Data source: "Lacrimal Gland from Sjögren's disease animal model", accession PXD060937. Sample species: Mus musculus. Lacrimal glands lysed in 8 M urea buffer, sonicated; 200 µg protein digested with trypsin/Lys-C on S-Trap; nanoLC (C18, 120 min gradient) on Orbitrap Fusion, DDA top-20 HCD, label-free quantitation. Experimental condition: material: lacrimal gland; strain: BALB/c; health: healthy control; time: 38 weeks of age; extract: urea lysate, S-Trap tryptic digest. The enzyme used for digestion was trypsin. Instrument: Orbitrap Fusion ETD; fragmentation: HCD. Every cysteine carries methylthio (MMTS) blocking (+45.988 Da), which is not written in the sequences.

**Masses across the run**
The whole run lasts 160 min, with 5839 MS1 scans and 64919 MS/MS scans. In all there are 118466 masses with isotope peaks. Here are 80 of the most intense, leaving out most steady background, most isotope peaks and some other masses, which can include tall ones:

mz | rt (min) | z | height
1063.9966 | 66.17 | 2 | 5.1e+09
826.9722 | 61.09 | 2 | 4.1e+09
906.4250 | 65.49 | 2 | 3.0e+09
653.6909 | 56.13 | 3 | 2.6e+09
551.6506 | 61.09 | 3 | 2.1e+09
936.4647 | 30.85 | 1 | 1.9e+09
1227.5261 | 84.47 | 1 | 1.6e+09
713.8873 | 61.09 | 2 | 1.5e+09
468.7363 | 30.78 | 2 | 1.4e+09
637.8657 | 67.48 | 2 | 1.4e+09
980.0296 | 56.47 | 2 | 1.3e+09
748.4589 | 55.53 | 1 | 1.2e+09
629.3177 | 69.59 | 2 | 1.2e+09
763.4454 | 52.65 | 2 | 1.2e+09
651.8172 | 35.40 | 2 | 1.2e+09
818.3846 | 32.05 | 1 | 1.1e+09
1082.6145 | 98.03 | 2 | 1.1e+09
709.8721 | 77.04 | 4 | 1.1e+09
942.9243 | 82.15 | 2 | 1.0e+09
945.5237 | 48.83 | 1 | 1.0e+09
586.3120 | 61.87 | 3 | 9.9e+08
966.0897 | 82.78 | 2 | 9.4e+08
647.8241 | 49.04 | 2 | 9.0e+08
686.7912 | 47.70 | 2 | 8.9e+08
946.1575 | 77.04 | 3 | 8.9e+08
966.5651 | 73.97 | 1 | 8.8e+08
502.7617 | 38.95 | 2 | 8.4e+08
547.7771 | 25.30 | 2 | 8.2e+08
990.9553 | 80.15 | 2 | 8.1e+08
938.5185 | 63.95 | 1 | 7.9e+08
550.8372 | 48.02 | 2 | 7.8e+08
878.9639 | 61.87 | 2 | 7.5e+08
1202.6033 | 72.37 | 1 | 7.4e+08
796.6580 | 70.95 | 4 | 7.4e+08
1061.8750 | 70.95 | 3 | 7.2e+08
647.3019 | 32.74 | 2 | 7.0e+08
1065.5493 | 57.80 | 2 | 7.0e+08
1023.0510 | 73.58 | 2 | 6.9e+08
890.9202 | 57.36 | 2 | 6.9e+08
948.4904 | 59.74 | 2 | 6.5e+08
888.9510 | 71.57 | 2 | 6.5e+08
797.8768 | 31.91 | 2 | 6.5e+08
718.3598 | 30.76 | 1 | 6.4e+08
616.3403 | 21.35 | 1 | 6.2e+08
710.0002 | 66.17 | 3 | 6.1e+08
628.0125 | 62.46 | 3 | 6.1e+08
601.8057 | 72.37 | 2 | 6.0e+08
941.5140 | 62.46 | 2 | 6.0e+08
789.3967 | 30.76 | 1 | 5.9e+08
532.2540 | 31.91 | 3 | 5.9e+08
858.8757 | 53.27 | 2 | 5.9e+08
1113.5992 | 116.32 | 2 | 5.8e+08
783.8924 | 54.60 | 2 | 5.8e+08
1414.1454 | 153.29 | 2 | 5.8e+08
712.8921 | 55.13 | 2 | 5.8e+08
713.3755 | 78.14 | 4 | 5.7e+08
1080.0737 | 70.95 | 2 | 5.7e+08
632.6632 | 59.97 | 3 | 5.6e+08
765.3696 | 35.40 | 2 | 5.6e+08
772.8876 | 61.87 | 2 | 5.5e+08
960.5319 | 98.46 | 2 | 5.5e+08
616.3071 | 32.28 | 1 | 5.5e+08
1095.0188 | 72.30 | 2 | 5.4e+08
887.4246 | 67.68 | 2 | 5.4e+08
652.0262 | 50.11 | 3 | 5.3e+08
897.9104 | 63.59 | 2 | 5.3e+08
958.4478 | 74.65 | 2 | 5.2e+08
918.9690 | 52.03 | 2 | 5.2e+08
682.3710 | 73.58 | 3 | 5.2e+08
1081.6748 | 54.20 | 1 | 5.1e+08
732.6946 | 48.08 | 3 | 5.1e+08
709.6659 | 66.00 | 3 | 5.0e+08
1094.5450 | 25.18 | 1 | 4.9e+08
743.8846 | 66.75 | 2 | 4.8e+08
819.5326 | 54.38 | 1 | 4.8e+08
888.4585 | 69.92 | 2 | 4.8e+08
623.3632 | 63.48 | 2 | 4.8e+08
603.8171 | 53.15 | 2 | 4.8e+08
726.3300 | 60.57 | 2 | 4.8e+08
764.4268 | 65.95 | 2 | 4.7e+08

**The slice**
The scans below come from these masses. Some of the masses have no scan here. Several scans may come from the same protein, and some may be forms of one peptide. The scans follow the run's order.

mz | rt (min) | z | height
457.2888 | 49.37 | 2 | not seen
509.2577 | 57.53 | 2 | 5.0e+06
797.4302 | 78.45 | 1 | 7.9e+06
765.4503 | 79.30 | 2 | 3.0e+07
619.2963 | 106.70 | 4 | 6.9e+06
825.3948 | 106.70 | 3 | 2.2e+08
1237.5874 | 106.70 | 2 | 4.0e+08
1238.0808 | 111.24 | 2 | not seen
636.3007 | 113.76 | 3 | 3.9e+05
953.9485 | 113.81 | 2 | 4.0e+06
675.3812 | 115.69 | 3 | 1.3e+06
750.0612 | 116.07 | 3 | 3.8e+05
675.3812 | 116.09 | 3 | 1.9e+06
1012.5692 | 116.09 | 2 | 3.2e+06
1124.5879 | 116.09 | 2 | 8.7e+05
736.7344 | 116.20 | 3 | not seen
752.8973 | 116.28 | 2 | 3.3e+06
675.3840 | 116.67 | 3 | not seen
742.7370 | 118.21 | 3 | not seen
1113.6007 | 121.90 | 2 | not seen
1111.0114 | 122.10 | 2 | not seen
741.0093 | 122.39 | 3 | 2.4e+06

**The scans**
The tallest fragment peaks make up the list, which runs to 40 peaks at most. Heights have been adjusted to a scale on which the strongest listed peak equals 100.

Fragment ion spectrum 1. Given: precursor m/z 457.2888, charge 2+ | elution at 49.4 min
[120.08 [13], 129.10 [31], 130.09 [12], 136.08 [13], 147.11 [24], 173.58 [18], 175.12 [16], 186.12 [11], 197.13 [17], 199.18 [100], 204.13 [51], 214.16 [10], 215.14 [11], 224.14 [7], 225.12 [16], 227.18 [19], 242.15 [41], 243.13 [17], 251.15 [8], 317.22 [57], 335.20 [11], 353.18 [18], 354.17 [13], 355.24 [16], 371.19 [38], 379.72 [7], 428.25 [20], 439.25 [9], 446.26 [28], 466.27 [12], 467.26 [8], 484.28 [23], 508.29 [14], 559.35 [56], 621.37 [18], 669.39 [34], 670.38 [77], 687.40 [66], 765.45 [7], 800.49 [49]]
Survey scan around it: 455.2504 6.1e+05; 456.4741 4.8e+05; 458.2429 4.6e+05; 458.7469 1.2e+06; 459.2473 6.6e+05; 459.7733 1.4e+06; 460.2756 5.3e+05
Candidates, best first:
1) ILQLEIGK (98%)
Peak annotations: 199.18 [a(2)], 670.38 [y(6)-NH3], 687.40 [y(6)], 317.22 [y(3)], 559.35 [y(5)], 204.13 [y(2)], 800.49 [y(7)], 242.15 [int. LQ], 371.19 [int. QLE], 669.39 [y(6)-H2O], 129.10 [y(1)-H2O], 446.26 [y(4)], 147.11 [y(1)], 484.28 [int. LQLE], 428.25 [y(4)-H2O], 227.18 [b(2)], 353.18 [int. QLE-H2O], 243.13 [int. LE], 225.12 [int. LE-H2O], 355.24 [b(3)], 130.09 [y(1)-NH3], 215.14 [int. LE-CO], 335.20 [y(6)-H2O++], 186.12 [y(2)-H2O], 214.16 [int. LQ-CO]

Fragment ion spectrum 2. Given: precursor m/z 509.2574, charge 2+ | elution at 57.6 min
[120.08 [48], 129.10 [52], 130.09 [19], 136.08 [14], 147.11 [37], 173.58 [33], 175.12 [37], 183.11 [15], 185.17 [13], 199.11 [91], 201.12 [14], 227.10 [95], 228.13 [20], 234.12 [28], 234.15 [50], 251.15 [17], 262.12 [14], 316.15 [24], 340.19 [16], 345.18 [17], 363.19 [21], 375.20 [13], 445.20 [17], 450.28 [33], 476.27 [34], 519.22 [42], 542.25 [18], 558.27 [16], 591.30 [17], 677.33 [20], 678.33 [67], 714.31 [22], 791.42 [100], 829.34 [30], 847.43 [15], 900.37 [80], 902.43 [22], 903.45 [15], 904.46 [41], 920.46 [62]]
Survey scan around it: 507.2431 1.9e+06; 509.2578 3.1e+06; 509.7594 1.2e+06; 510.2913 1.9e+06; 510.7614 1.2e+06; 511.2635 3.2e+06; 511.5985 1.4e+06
Candidates, best first:
1) PELSDLESK (99%)
Peak annotations: 791.42 [y(7)], 227.10 [b(2)], 199.11 [a(2)], 678.33 [y(6)], 920.46 [y(8)], 129.10 [y(1)-H2O], 234.15 [y(2)], 147.11 [y(1)], 476.27 [y(4)], 316.15 [int. LSD], 363.19 [y(3)], 130.09 [y(1)-NH3], 542.25 [b(5)], 345.18 [y(3)-H2O], 445.20 [int. ELSD], 591.30 [y(5)], 340.19 [b(3)], 183.11 [int. LS-H2O], 201.12 [int. LS]

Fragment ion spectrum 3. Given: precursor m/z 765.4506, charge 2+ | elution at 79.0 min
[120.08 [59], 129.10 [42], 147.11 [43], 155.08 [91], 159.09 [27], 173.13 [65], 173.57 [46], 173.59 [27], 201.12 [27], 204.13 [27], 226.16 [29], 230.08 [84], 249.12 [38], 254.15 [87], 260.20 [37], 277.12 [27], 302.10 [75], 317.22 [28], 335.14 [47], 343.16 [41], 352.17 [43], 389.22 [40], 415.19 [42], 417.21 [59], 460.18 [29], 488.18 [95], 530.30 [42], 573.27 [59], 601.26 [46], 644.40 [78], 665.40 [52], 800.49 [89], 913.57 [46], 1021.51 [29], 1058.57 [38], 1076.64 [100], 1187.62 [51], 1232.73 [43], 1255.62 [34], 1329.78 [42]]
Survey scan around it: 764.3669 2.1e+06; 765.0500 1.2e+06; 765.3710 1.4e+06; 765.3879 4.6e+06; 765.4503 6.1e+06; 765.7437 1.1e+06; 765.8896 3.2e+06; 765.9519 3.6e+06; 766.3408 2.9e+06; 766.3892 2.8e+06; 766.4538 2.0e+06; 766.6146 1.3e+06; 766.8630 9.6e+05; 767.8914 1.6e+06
Against scan 1, this peptide measures about 616.32 Da heavier. The peaks in common include that scan's y(1), y(2), y(3) and y(7).
Candidates, best first:
1) TVPGVYILQLEIGK (99%)
Peak annotations: 1076.64 [y(9)], 800.49 [y(7)], 254.15 [int. VPG], 173.13 [a(2)], 417.21 [int. PGVY], 665.40 [y(12)++], 913.57 [y(8)], 1232.73 [y(11)], 147.11 [y(1)], 530.30 [int. PGVYI], 129.10 [y(1)-H2O], 1329.78 [y(12)], 317.22 [y(3)], 201.12 [b(2)], 204.13 [y(2)]

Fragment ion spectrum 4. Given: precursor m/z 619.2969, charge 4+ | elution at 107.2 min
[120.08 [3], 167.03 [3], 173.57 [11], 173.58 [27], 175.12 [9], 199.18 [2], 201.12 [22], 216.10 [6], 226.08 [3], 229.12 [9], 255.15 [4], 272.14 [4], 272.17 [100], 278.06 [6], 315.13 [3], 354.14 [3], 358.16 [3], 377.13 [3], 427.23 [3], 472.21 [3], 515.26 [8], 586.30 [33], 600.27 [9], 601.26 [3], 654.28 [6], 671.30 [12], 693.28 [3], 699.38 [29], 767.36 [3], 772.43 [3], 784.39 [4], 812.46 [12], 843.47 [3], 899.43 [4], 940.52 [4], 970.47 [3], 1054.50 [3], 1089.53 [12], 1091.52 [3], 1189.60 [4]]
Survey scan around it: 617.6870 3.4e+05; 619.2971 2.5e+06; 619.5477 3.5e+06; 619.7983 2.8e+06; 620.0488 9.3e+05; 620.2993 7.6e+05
Candidates, best first:
1) DLENQALDATSQVCQILAQDPR (99%)
Peak annotations: 272.17 [y(2)], 586.30 [y(5)], 699.38 [y(6)], 201.12 [a(2)], 671.30 [b(6)], 1089.53 [y(9)], 812.46 [y(7)], 229.12 [b(2)], 175.12 [y(1)], 600.27 [b(5)], 515.26 [y(4)], 278.06 [int. CQ], 654.28 [b(6)-NH3], 216.10 [int. SQ], 255.15 [y(2)-NH3], 784.39 [b(7)], 899.43 [b(8)], 940.52 [y(8)], 358.16 [b(3)], 377.13 [int. QVC], 970.47 [b(9)], 767.36 [b(7)-NH3], 472.21 [b(4)], 427.23 [int. NQAL]

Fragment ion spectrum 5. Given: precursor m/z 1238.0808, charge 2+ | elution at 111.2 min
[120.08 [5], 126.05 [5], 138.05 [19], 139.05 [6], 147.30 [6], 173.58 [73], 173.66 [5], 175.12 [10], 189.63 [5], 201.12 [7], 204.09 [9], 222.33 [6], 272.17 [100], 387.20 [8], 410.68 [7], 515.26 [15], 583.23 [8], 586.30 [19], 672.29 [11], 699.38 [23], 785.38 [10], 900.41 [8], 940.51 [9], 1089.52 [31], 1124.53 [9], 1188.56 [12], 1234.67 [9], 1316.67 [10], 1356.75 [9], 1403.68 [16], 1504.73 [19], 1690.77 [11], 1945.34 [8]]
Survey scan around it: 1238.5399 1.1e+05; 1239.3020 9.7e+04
Against scan 4, the neutral mass is about 0.99 Da heavier. Shared peaks include scan 4's y(1), y(2), y(4), y(5), y(6), y(8) and y(9). Shifted by that mass: scan 4's b(6) to 672.29, b(7) to 785.38, b(8) to 900.41.
Candidates, best first:
1) DLEN(+0.98)QALDATSQVCQILAQDPR (65%)
2) DLENQ(+0.98)ALDATSQVCQILAQDPR (25%)
Localization is not certain.
Peak annotations (top candidate): 272.17 [y(2)], 1089.52 [y(9)], 699.38 [y(6)], 1504.73 [y(13)], 586.30 [y(5)], 1403.68 [y(12)], 515.26 [y(4)], 1188.56 [y(10)], 1690.77 [y(15)], 672.29 [b(6)], 785.38 [b(7)], 175.12 [y(1)], 940.51 [y(8)], 387.20 [y(3)], 583.23 [b(5)-H2O], 900.41 [b(8)], 201.12 [a(2)]

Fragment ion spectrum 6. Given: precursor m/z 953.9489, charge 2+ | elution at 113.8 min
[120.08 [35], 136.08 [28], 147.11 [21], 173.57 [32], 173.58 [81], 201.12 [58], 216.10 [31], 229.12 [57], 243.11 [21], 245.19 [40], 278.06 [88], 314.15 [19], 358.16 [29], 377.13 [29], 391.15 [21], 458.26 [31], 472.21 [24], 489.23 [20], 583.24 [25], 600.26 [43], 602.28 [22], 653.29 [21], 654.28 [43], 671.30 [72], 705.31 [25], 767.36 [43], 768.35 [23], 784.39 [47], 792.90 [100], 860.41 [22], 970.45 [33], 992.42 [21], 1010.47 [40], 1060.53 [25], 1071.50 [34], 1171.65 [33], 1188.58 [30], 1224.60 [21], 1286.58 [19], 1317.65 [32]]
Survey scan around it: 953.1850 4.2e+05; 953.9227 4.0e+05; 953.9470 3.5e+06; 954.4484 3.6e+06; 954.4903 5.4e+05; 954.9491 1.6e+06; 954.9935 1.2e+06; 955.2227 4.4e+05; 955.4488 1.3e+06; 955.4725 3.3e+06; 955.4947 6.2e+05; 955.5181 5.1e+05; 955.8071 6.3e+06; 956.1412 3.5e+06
Relative to scan 4, this peptide measures about 567.28 Da lighter. Recurring here: scan 4's b(2), b(3), b(4), b(5), b(6), b(7) and b(9). Shifted by that mass: that scan's y(7) to 245.19 (y(2) here).
Candidates, best first:
1) DLENQALDATSQVCQIL (99%)
Peak annotations: 278.06 [int. CQ], 671.30 [b(6)], 201.12 [a(2)], 229.12 [b(2)], 784.39 [b(7)], 767.36 [b(7)-NH3], 654.28 [b(6)-NH3], 600.26 [b(5)], 245.19 [y(2)], 1071.50 [b(10)], 970.45 [b(9)], 216.10 [int. SQ], 358.16 [b(3)], 377.13 [int. QVC], 583.24 [b(5)-NH3], 472.21 [b(4)], 243.11 [int. NQ], 653.29 [b(6)-H2O], 391.15 [int. CQI], 1286.58 [b(12)], 314.15 [int. NQA]

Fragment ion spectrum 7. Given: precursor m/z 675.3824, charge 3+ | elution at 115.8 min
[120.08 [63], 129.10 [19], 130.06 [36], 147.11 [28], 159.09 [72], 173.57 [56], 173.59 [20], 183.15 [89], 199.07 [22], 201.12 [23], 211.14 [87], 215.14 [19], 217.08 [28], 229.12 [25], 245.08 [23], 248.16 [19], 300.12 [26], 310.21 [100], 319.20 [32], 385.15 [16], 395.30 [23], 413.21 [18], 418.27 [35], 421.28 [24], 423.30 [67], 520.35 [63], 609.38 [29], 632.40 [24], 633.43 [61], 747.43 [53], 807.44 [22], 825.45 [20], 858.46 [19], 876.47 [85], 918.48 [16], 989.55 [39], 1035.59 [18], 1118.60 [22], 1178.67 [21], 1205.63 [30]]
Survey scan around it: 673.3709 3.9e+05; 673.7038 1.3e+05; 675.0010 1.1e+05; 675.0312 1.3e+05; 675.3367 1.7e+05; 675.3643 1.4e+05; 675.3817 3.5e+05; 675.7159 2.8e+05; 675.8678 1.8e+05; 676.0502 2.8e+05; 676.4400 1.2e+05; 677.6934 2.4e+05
Candidates, best first:
1) PIPLVIWSEIEDTIVATK (99%)
Peak annotations: 310.21 [int. PLV], 183.15 [a(2)], 211.14 [b(2)], 876.47 [y(8)], 159.09 [Imm-W], 423.30 [int. IPLV], 520.35 [b(5)], 633.43 [b(6)], 747.43 [y(7)], 989.55 [y(9)], 418.27 [y(4)], 319.20 [y(3)], 1205.63 [y(11)], 609.38 [int. PLVIW], 147.11 [y(1)], 217.08 [int. SE], 421.28 [b(4)], 632.40 [y(6)], 245.08 [int. ED], 201.12 [y(4)-NH3++], 199.07 [int. SE-H2O], 1118.60 [y(10)], 129.10 [y(1)-H2O], 248.16 [y(2)], 858.46 [y(8)-H2O], 215.14 [int. TI], 1035.59 [b(9)]

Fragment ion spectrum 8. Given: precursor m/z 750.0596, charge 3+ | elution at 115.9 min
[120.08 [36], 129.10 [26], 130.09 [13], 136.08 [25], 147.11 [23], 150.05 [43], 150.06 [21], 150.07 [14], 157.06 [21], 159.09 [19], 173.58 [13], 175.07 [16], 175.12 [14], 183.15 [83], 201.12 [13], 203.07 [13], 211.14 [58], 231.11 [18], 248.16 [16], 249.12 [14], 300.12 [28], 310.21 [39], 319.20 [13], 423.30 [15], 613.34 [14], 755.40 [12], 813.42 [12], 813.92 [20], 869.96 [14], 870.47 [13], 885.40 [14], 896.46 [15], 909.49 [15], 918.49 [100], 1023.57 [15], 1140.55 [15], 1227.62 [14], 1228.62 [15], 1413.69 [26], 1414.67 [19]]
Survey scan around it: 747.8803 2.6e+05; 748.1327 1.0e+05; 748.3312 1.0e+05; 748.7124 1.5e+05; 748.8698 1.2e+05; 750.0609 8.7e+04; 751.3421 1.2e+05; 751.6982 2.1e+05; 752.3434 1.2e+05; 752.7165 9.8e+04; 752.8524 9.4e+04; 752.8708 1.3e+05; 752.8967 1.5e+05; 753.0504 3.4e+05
Compared with scan 7, the neutral mass is about 224.03 Da heavier. Shared peaks include scan 7's y(1), y(2) and y(3).
Candidates, best first:
1) SDPIPLVIWSEIEDTIVATK with a sodium ion in place of a proton (+21.982 Da); the site is not settled (90%)
Peak annotations: 918.49 [y(16)++], 310.21 [int. PLV], 300.12 [b(3)], 1413.69 [y(12)], 129.10 [y(1)-H2O], 147.11 [y(1)], 813.92 [y(14)++ isotope], 159.09 [Imm-W], 248.16 [y(2)], 175.07 [a(2)], 1228.62 [y(11) isotope], 1023.57 [y(18)++], 909.49 [y(16)-H2O++], 423.30 [int. IPLV], 1227.62 [y(11)], 869.96 [y(15)++], 319.20 [y(3)], 201.12 [y(4)-NH3++], 130.09 [y(1)-NH3], 203.07 [b(2)], 813.42 [y(14)++]

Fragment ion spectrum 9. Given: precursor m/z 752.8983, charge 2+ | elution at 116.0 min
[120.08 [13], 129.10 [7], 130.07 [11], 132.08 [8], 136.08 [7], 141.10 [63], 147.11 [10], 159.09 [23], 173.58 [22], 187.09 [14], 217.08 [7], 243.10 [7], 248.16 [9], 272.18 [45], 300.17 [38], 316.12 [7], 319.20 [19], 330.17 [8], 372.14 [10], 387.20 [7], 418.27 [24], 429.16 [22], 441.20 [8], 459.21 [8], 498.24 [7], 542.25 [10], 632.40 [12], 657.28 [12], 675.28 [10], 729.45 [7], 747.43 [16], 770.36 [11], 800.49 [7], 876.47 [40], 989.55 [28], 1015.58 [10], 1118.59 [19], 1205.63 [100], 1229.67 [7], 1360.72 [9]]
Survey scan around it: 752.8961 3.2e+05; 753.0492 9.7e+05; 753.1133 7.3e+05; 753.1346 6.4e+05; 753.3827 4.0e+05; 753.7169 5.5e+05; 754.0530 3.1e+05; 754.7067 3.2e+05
Relative to scan 7, the neutral mass is about 519.34 Da lighter. Recurring here: that scan's y(3), y(4), y(6), y(7), y(8), y(9), y(10) and y(11).
Candidates, best first:
1) IWSEIEDTIVATK (99%)
Peak annotations: 1205.63 [y(11)], 272.18 [a(2)], 876.47 [y(8)], 300.17 [b(2)], 989.55 [y(9)], 418.27 [y(4)], 159.09 [Imm-W], 1118.59 [y(10)], 319.20 [y(3)], 747.43 [y(7)], 632.40 [y(6)], 147.11 [y(1)], 248.16 [y(2)], 459.21 [int. SEIE], 330.17 [int. SEI], 498.24 [b(4)-H2O], 129.10 [y(1)-H2O], 387.20 [b(3)], 217.08 [int. SE]

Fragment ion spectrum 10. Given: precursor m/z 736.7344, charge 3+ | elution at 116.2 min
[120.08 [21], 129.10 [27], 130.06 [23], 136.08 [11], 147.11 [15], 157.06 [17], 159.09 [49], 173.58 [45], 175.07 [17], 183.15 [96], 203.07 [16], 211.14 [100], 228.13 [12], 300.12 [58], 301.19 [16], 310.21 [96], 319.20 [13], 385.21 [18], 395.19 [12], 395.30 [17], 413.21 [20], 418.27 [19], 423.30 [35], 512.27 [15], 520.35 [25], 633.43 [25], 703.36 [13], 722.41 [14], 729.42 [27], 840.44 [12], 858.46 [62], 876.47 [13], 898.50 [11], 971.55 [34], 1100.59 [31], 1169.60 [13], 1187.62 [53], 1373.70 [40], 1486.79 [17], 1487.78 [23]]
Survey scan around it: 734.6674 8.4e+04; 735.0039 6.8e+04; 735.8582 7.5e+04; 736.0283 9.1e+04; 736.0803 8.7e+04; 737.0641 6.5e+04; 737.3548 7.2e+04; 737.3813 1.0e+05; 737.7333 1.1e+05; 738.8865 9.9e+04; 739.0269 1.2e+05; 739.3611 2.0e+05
Against scan 8, this peptide measures about 39.98 Da lighter. Shared peaks include that scan's b(2), b(3), y(1) and y(3). Moved by the same mass, divided by the ion's charge: that scan's y(11) to 1187.62, y(12) to 1373.70, y(16)++ to 898.50.
Candidates, best first:
1) SDPIPLVIWSEIEDT(-18.01)IVATK (50%)
2) SDPIPLVIWSEIED(-18.01)TIVATK (35%)
Localization is not certain.
Peak annotations (top candidate): 211.14 [int. PI], 183.15 [int. PI-CO], 310.21 [int. PLV], 858.46 [y(8)], 300.12 [b(3)], 1187.62 [y(11)], 159.09 [Imm-W], 1373.70 [y(12)], 423.30 [int. IPLV], 971.55 [y(9)], 1100.59 [y(10)], 729.42 [y(7)], 129.10 [y(1)-H2O], 520.35 [int. PIPLV], 633.43 [int. PIPLVI], 413.21 [b(4)], 418.27 [y(4)], 385.21 [a(4)], 1486.79 [y(13)], 175.07 [a(2)], 301.19 [y(3)-H2O], 203.07 [b(2)], 147.11 [y(1)], 722.41 [b(7)], 1169.60 [y(11)-H2O], 319.20 [y(3)], 840.44 [y(8)-H2O], 395.19 [b(4)-H2O], 898.50 [y(16)++]

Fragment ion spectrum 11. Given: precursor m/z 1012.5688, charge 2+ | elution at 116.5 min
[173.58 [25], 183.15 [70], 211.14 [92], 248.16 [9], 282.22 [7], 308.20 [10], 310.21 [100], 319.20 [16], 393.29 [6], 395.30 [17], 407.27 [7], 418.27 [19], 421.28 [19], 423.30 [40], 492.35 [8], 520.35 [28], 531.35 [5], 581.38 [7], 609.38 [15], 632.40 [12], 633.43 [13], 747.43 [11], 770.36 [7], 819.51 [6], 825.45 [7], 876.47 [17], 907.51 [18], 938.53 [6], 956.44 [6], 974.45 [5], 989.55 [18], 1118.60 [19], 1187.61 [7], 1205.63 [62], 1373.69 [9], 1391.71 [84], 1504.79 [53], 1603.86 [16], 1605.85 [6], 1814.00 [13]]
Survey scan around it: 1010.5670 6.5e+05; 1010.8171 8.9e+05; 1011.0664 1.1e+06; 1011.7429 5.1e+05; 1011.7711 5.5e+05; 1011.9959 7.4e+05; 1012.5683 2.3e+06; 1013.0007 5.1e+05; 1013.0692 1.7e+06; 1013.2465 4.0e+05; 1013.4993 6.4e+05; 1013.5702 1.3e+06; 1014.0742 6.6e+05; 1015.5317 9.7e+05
The same neutral mass as scan 7, in a different charge state. The peaks in common include that scan's y(3), y(4), y(6), y(7), y(8), y(9), y(10) and y(11).
Candidates, best first:
1) PIPLVIWSEIEDTIVATK (99%)
Peak annotations: 310.21 [int. PLV], 211.14 [b(2)], 1391.71 [y(12)], 183.15 [a(2)], 1205.63 [y(11)], 1504.79 [y(13)], 423.30 [int. IPLV], 520.35 [b(5)], 1118.60 [y(10)], 418.27 [y(4)], 421.28 [b(4)], 907.51 [y(16)++], 989.55 [y(9)], 876.47 [y(8)], 1603.86 [y(14)], 319.20 [y(3)], 609.38 [int. PLVIW], 633.43 [b(6)], 1814.00 [y(16)], 632.40 [y(6)], 747.43 [y(7)], 308.20 [b(3)], 1373.69 [y(12)-H2O], 248.16 [y(2)], 492.35 [a(5)], 1187.61 [y(11)-H2O], 393.29 [a(4)], 819.51 [b(7)], 531.35 [y(5)]

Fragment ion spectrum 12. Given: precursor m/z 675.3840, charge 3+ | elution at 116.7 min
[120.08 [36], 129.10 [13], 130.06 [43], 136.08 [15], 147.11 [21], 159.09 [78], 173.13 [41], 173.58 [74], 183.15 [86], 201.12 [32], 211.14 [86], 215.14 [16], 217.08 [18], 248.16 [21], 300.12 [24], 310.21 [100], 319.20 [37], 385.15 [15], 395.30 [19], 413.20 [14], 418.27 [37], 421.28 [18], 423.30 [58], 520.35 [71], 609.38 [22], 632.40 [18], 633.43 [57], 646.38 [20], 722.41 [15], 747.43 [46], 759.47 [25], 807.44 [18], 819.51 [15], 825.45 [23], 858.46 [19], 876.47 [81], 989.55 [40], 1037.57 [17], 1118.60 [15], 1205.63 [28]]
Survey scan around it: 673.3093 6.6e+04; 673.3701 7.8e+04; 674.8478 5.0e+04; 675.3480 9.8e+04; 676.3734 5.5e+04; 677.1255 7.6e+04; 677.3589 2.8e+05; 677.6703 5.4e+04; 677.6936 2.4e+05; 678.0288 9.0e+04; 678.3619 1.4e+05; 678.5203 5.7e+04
Same precursor as scan 7. The peaks in common include scan 7's y(3), y(4), y(6), y(7), y(8), y(9), y(10) and y(11).
Candidates, best first:
1) PIPLVIWSEIEDTIVATK (99%)
Peak annotations: 310.21 [int. PLV], 183.15 [a(2)], 211.14 [b(2)], 876.47 [y(8)], 159.09 [Imm-W], 520.35 [b(5)], 423.30 [int. IPLV], 633.43 [b(6)], 747.43 [y(7)], 989.55 [y(9)], 319.20 [y(3)], 418.27 [y(4)], 201.12 [y(4)-NH3++], 1205.63 [y(11)], 609.38 [int. PLVIW], 147.11 [y(1)], 248.16 [y(2)], 858.46 [y(8)-H2O], 632.40 [y(6)], 421.28 [b(4)], 217.08 [int. SE], 215.14 [int. TI], 819.51 [b(7)], 1118.60 [y(10)], 129.10 [y(1)-H2O]

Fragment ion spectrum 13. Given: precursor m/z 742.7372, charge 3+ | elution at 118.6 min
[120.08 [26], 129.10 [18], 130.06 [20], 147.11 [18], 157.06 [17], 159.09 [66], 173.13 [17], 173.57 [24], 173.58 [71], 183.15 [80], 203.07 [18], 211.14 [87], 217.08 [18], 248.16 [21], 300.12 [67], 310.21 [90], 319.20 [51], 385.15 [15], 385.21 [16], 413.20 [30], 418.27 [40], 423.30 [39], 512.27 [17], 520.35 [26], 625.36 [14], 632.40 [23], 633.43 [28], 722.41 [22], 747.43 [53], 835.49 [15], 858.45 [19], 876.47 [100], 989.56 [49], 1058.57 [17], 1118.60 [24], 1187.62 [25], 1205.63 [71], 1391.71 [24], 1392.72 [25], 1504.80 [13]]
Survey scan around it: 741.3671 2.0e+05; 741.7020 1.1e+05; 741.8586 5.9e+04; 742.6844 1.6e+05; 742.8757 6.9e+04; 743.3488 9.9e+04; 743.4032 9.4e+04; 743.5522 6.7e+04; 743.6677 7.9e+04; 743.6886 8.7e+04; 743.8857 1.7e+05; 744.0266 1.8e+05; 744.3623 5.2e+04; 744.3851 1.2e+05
Against scan 8, the neutral mass is about 21.97 Da lighter. Recurring here: that scan's b(2), b(3), y(1), y(2) and y(3). Moved by the same mass: that scan's y(11) to 1205.63, y(12) to 1391.71.
Candidates, best first:
1) SDPIPLVIWSEIEDTIVATK (99%)
Peak annotations: 876.47 [y(8)], 310.21 [int. PLV], 211.14 [int. PI], 183.15 [int. PI-CO], 1205.63 [y(11)], 300.12 [b(3)], 159.09 [Imm-W], 747.43 [y(7)], 319.20 [y(3)], 989.56 [y(9)], 418.27 [y(4)], 423.30 [int. IPLV], 413.20 [b(4)], 520.35 [int. PIPLV], 1392.72 [y(12) isotope], 1187.62 [y(11)-H2O], 1391.71 [y(12)], 1118.60 [y(10)], 632.40 [y(6)], 722.41 [b(7)], 248.16 [y(2)], 858.45 [y(8)-H2O], 147.11 [y(1)], 129.10 [y(1)-H2O], 203.07 [b(2)], 217.08 [int. SE], 385.21 [a(4)], 835.49 [b(8)], 1504.80 [y(13)]

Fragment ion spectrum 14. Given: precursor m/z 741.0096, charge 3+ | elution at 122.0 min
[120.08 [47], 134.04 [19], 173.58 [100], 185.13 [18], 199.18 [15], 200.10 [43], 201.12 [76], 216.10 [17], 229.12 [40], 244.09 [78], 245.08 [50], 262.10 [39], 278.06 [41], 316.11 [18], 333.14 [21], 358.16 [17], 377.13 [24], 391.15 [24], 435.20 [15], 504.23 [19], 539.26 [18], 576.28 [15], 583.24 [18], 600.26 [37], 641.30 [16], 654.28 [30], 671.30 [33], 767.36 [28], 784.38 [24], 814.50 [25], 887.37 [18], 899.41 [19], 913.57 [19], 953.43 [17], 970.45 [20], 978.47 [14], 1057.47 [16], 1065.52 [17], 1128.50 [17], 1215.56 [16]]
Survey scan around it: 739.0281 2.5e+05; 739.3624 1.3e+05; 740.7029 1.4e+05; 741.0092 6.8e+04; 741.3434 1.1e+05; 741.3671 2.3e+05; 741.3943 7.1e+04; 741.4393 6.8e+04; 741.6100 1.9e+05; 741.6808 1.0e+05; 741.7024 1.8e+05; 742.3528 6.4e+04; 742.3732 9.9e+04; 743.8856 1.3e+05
Compared with scan 4, the neutral mass is about 253.15 Da lighter. The peaks in common include scan 4's b(2), b(3), b(5), b(6), b(7), b(8) and b(9). Moved by the same mass: that scan's y(5) to 333.14 (y(3) here).
Candidates, best first:
1) DLENQALDATSQVCQILAQD (99%)
Peak annotations: 244.09 [y(2)-H2O], 201.12 [a(2)], 245.08 [y(2)-NH3], 200.10 [int. QA], 278.06 [int. CQ], 229.12 [b(2)], 262.10 [y(2)], 600.26 [b(5)], 671.30 [b(6)], 654.28 [b(6)-NH3], 767.36 [b(7)-NH3], 391.15 [int. CQI], 784.38 [b(7)], 377.13 [int. QVC], 333.14 [y(3)], 970.45 [b(9)], 504.23 [int. CQIL], 899.41 [b(8)], 134.04 [y(1)], 185.13 [int. AL], 316.11 [y(3)-NH3], 583.24 [b(5)-NH3], 358.16 [b(3)], 216.10 [int. SQ], 953.43 [b(9)-NH3]

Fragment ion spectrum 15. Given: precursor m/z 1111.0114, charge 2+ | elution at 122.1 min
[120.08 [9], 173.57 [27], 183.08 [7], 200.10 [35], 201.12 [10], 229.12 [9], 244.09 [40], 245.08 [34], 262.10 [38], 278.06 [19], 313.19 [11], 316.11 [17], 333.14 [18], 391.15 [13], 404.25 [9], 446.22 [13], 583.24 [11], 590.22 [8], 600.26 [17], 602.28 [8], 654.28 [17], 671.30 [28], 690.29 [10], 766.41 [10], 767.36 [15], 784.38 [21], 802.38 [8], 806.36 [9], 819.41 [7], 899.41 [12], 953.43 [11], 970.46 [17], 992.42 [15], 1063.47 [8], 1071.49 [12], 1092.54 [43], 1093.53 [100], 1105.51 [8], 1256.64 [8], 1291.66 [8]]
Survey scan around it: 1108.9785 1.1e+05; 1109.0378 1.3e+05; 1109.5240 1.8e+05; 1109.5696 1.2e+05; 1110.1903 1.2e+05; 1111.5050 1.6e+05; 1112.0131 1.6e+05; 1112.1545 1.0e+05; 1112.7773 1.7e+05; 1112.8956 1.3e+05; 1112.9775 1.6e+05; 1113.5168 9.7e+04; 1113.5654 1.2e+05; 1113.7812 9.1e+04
The same neutral mass as scan 14, at another charge and at about the same time. Shared peaks include that scan's b(2), b(5), b(6), b(7), b(8), y(2) and y(3).
Candidates, best first:
1) DLENQALDATSQVCQILAQD (99%)
Peak annotations: 244.09 [y(2)-H2O], 262.10 [y(2)], 200.10 [int. QA], 245.08 [y(2)-NH3], 671.30 [b(6)], 784.38 [b(7)], 278.06 [int. CQ], 333.14 [y(3)], 316.11 [y(3)-NH3], 654.28 [b(6)-NH3], 600.26 [b(5)], 767.36 [b(7)-NH3], 446.22 [y(4)], 391.15 [int. CQI], 899.41 [b(8)], 1071.49 [b(10)], 313.19 [int. QAL], 201.12 [a(2)], 229.12 [b(2)]

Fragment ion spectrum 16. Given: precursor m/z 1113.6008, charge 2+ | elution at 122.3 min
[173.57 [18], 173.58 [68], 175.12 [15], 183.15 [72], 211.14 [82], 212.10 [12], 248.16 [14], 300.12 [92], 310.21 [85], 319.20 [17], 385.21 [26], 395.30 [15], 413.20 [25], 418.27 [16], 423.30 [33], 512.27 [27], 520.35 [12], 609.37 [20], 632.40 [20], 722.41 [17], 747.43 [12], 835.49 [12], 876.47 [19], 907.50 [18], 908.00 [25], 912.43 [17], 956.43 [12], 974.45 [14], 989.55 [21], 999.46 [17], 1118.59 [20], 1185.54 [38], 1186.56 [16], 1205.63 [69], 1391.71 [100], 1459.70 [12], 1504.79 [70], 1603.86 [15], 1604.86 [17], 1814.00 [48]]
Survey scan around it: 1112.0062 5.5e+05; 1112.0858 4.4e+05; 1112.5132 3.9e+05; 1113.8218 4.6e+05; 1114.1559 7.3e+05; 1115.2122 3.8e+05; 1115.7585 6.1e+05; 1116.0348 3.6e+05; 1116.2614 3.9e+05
The same neutral mass as scan 13, at another charge, but 4 min later. The peaks in common include that scan's y(6), y(7), y(8), y(9), y(10), y(11), y(12) and y(13).
Candidates, best first:
1) SDPIPLVIWSEIEDTIVATK (99%)
Peak annotations: 1391.71 [y(12)], 300.12 [b(3)], 310.21 [int. PLV], 211.14 [int. PI], 183.15 [int. PI-CO], 1504.79 [y(13)], 1205.63 [y(11)], 1814.00 [y(16)], 423.30 [int. IPLV], 385.21 [a(4)], 908.00 [y(16)++ isotope], 413.20 [b(4)], 989.55 [y(9)], 609.37 [int. PLVIW], 632.40 [y(6)], 1118.59 [y(10)], 876.47 [y(8)], 907.50 [y(16)++], 319.20 [y(3)], 722.41 [b(7)], 1604.86 [y(14) isotope], 418.27 [y(4)], 1603.86 [y(14)], 248.16 [y(2)], 835.49 [b(8)], 747.43 [y(7)], 520.35 [int. PIPLV]

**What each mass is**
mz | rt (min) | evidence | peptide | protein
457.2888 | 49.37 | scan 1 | ILQLEIGK | Uncharacterized protein (A0ABJ3HPG1)
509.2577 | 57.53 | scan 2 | PELSDLESK | Uncharacterized protein (A0ABJ3HPG1)
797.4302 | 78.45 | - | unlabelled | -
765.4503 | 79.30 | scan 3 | TVPGVYILQLEIGK | Uncharacterized protein (A0ABJ3HPG1)
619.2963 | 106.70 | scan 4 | DLENQALDATSQVCQILAQDPR | Uncharacterized protein (A0ABJ3HPG1)
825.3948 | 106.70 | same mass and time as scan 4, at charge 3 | DLENQALDATSQVCQILAQDPR | Uncharacterized protein (A0ABJ3HPG1)
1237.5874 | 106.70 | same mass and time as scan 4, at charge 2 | DLENQALDATSQVCQILAQDPR | Uncharacterized protein (A0ABJ3HPG1)
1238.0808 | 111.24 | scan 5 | DLEN(+0.98)QALDATSQVCQILAQDPR (site uncertain) | Uncharacterized protein (A0ABJ3HPG1)
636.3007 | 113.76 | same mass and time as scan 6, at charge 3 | DLENQALDATSQVCQIL | Uncharacterized protein (A0ABJ3HPG1)
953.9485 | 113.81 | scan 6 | DLENQALDATSQVCQIL | Uncharacterized protein (A0ABJ3HPG1)
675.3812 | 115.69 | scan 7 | PIPLVIWSEIEDTIVATK | Uncharacterized protein (A0ABJ3HPG1)
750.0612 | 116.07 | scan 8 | SDPIPLVIWSEIEDTIVATK with a sodium ion in place of a proton (+21.982 Da); the site is not settled | Uncharacterized protein (A0ABJ3HPG1)
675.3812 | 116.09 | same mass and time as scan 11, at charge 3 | PIPLVIWSEIEDTIVATK | Uncharacterized protein (A0ABJ3HPG1)
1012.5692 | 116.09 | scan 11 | PIPLVIWSEIEDTIVATK | Uncharacterized protein (A0ABJ3HPG1)
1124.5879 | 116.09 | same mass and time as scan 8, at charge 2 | SDPIPLVIWSEIEDTIVATK plus a sodium ion in place of a proton (+21.982 Da), site not determined | Uncharacterized protein (A0ABJ3HPG1)
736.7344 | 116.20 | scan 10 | SDPIPLVIWSEIEDT(-18.01)IVATK (site uncertain) | Uncharacterized protein (A0ABJ3HPG1)
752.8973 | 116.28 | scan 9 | IWSEIEDTIVATK | Uncharacterized protein (A0ABJ3HPG1)
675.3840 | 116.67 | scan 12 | PIPLVIWSEIEDTIVATK | Uncharacterized protein (A0ABJ3HPG1)
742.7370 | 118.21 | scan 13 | SDPIPLVIWSEIEDTIVATK | Uncharacterized protein (A0ABJ3HPG1)
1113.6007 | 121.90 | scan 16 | SDPIPLVIWSEIEDTIVATK | Uncharacterized protein (A0ABJ3HPG1)
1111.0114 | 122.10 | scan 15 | DLENQALDATSQVCQILAQD | Uncharacterized protein (A0ABJ3HPG1)
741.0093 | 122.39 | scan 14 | DLENQALDATSQVCQILAQD | Uncharacterized protein (A0ABJ3HPG1)

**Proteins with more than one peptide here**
- Scans 1, 2, 3, 4, 5, 6, 7, 8, 9, 10, 11, 12, 13, 14, 15 and 16: 9 peptides of Uncharacterized protein (A0ABJ3HPG1). These scans cover residues 24-52, 60-73 and 78-99 of its 150 residues.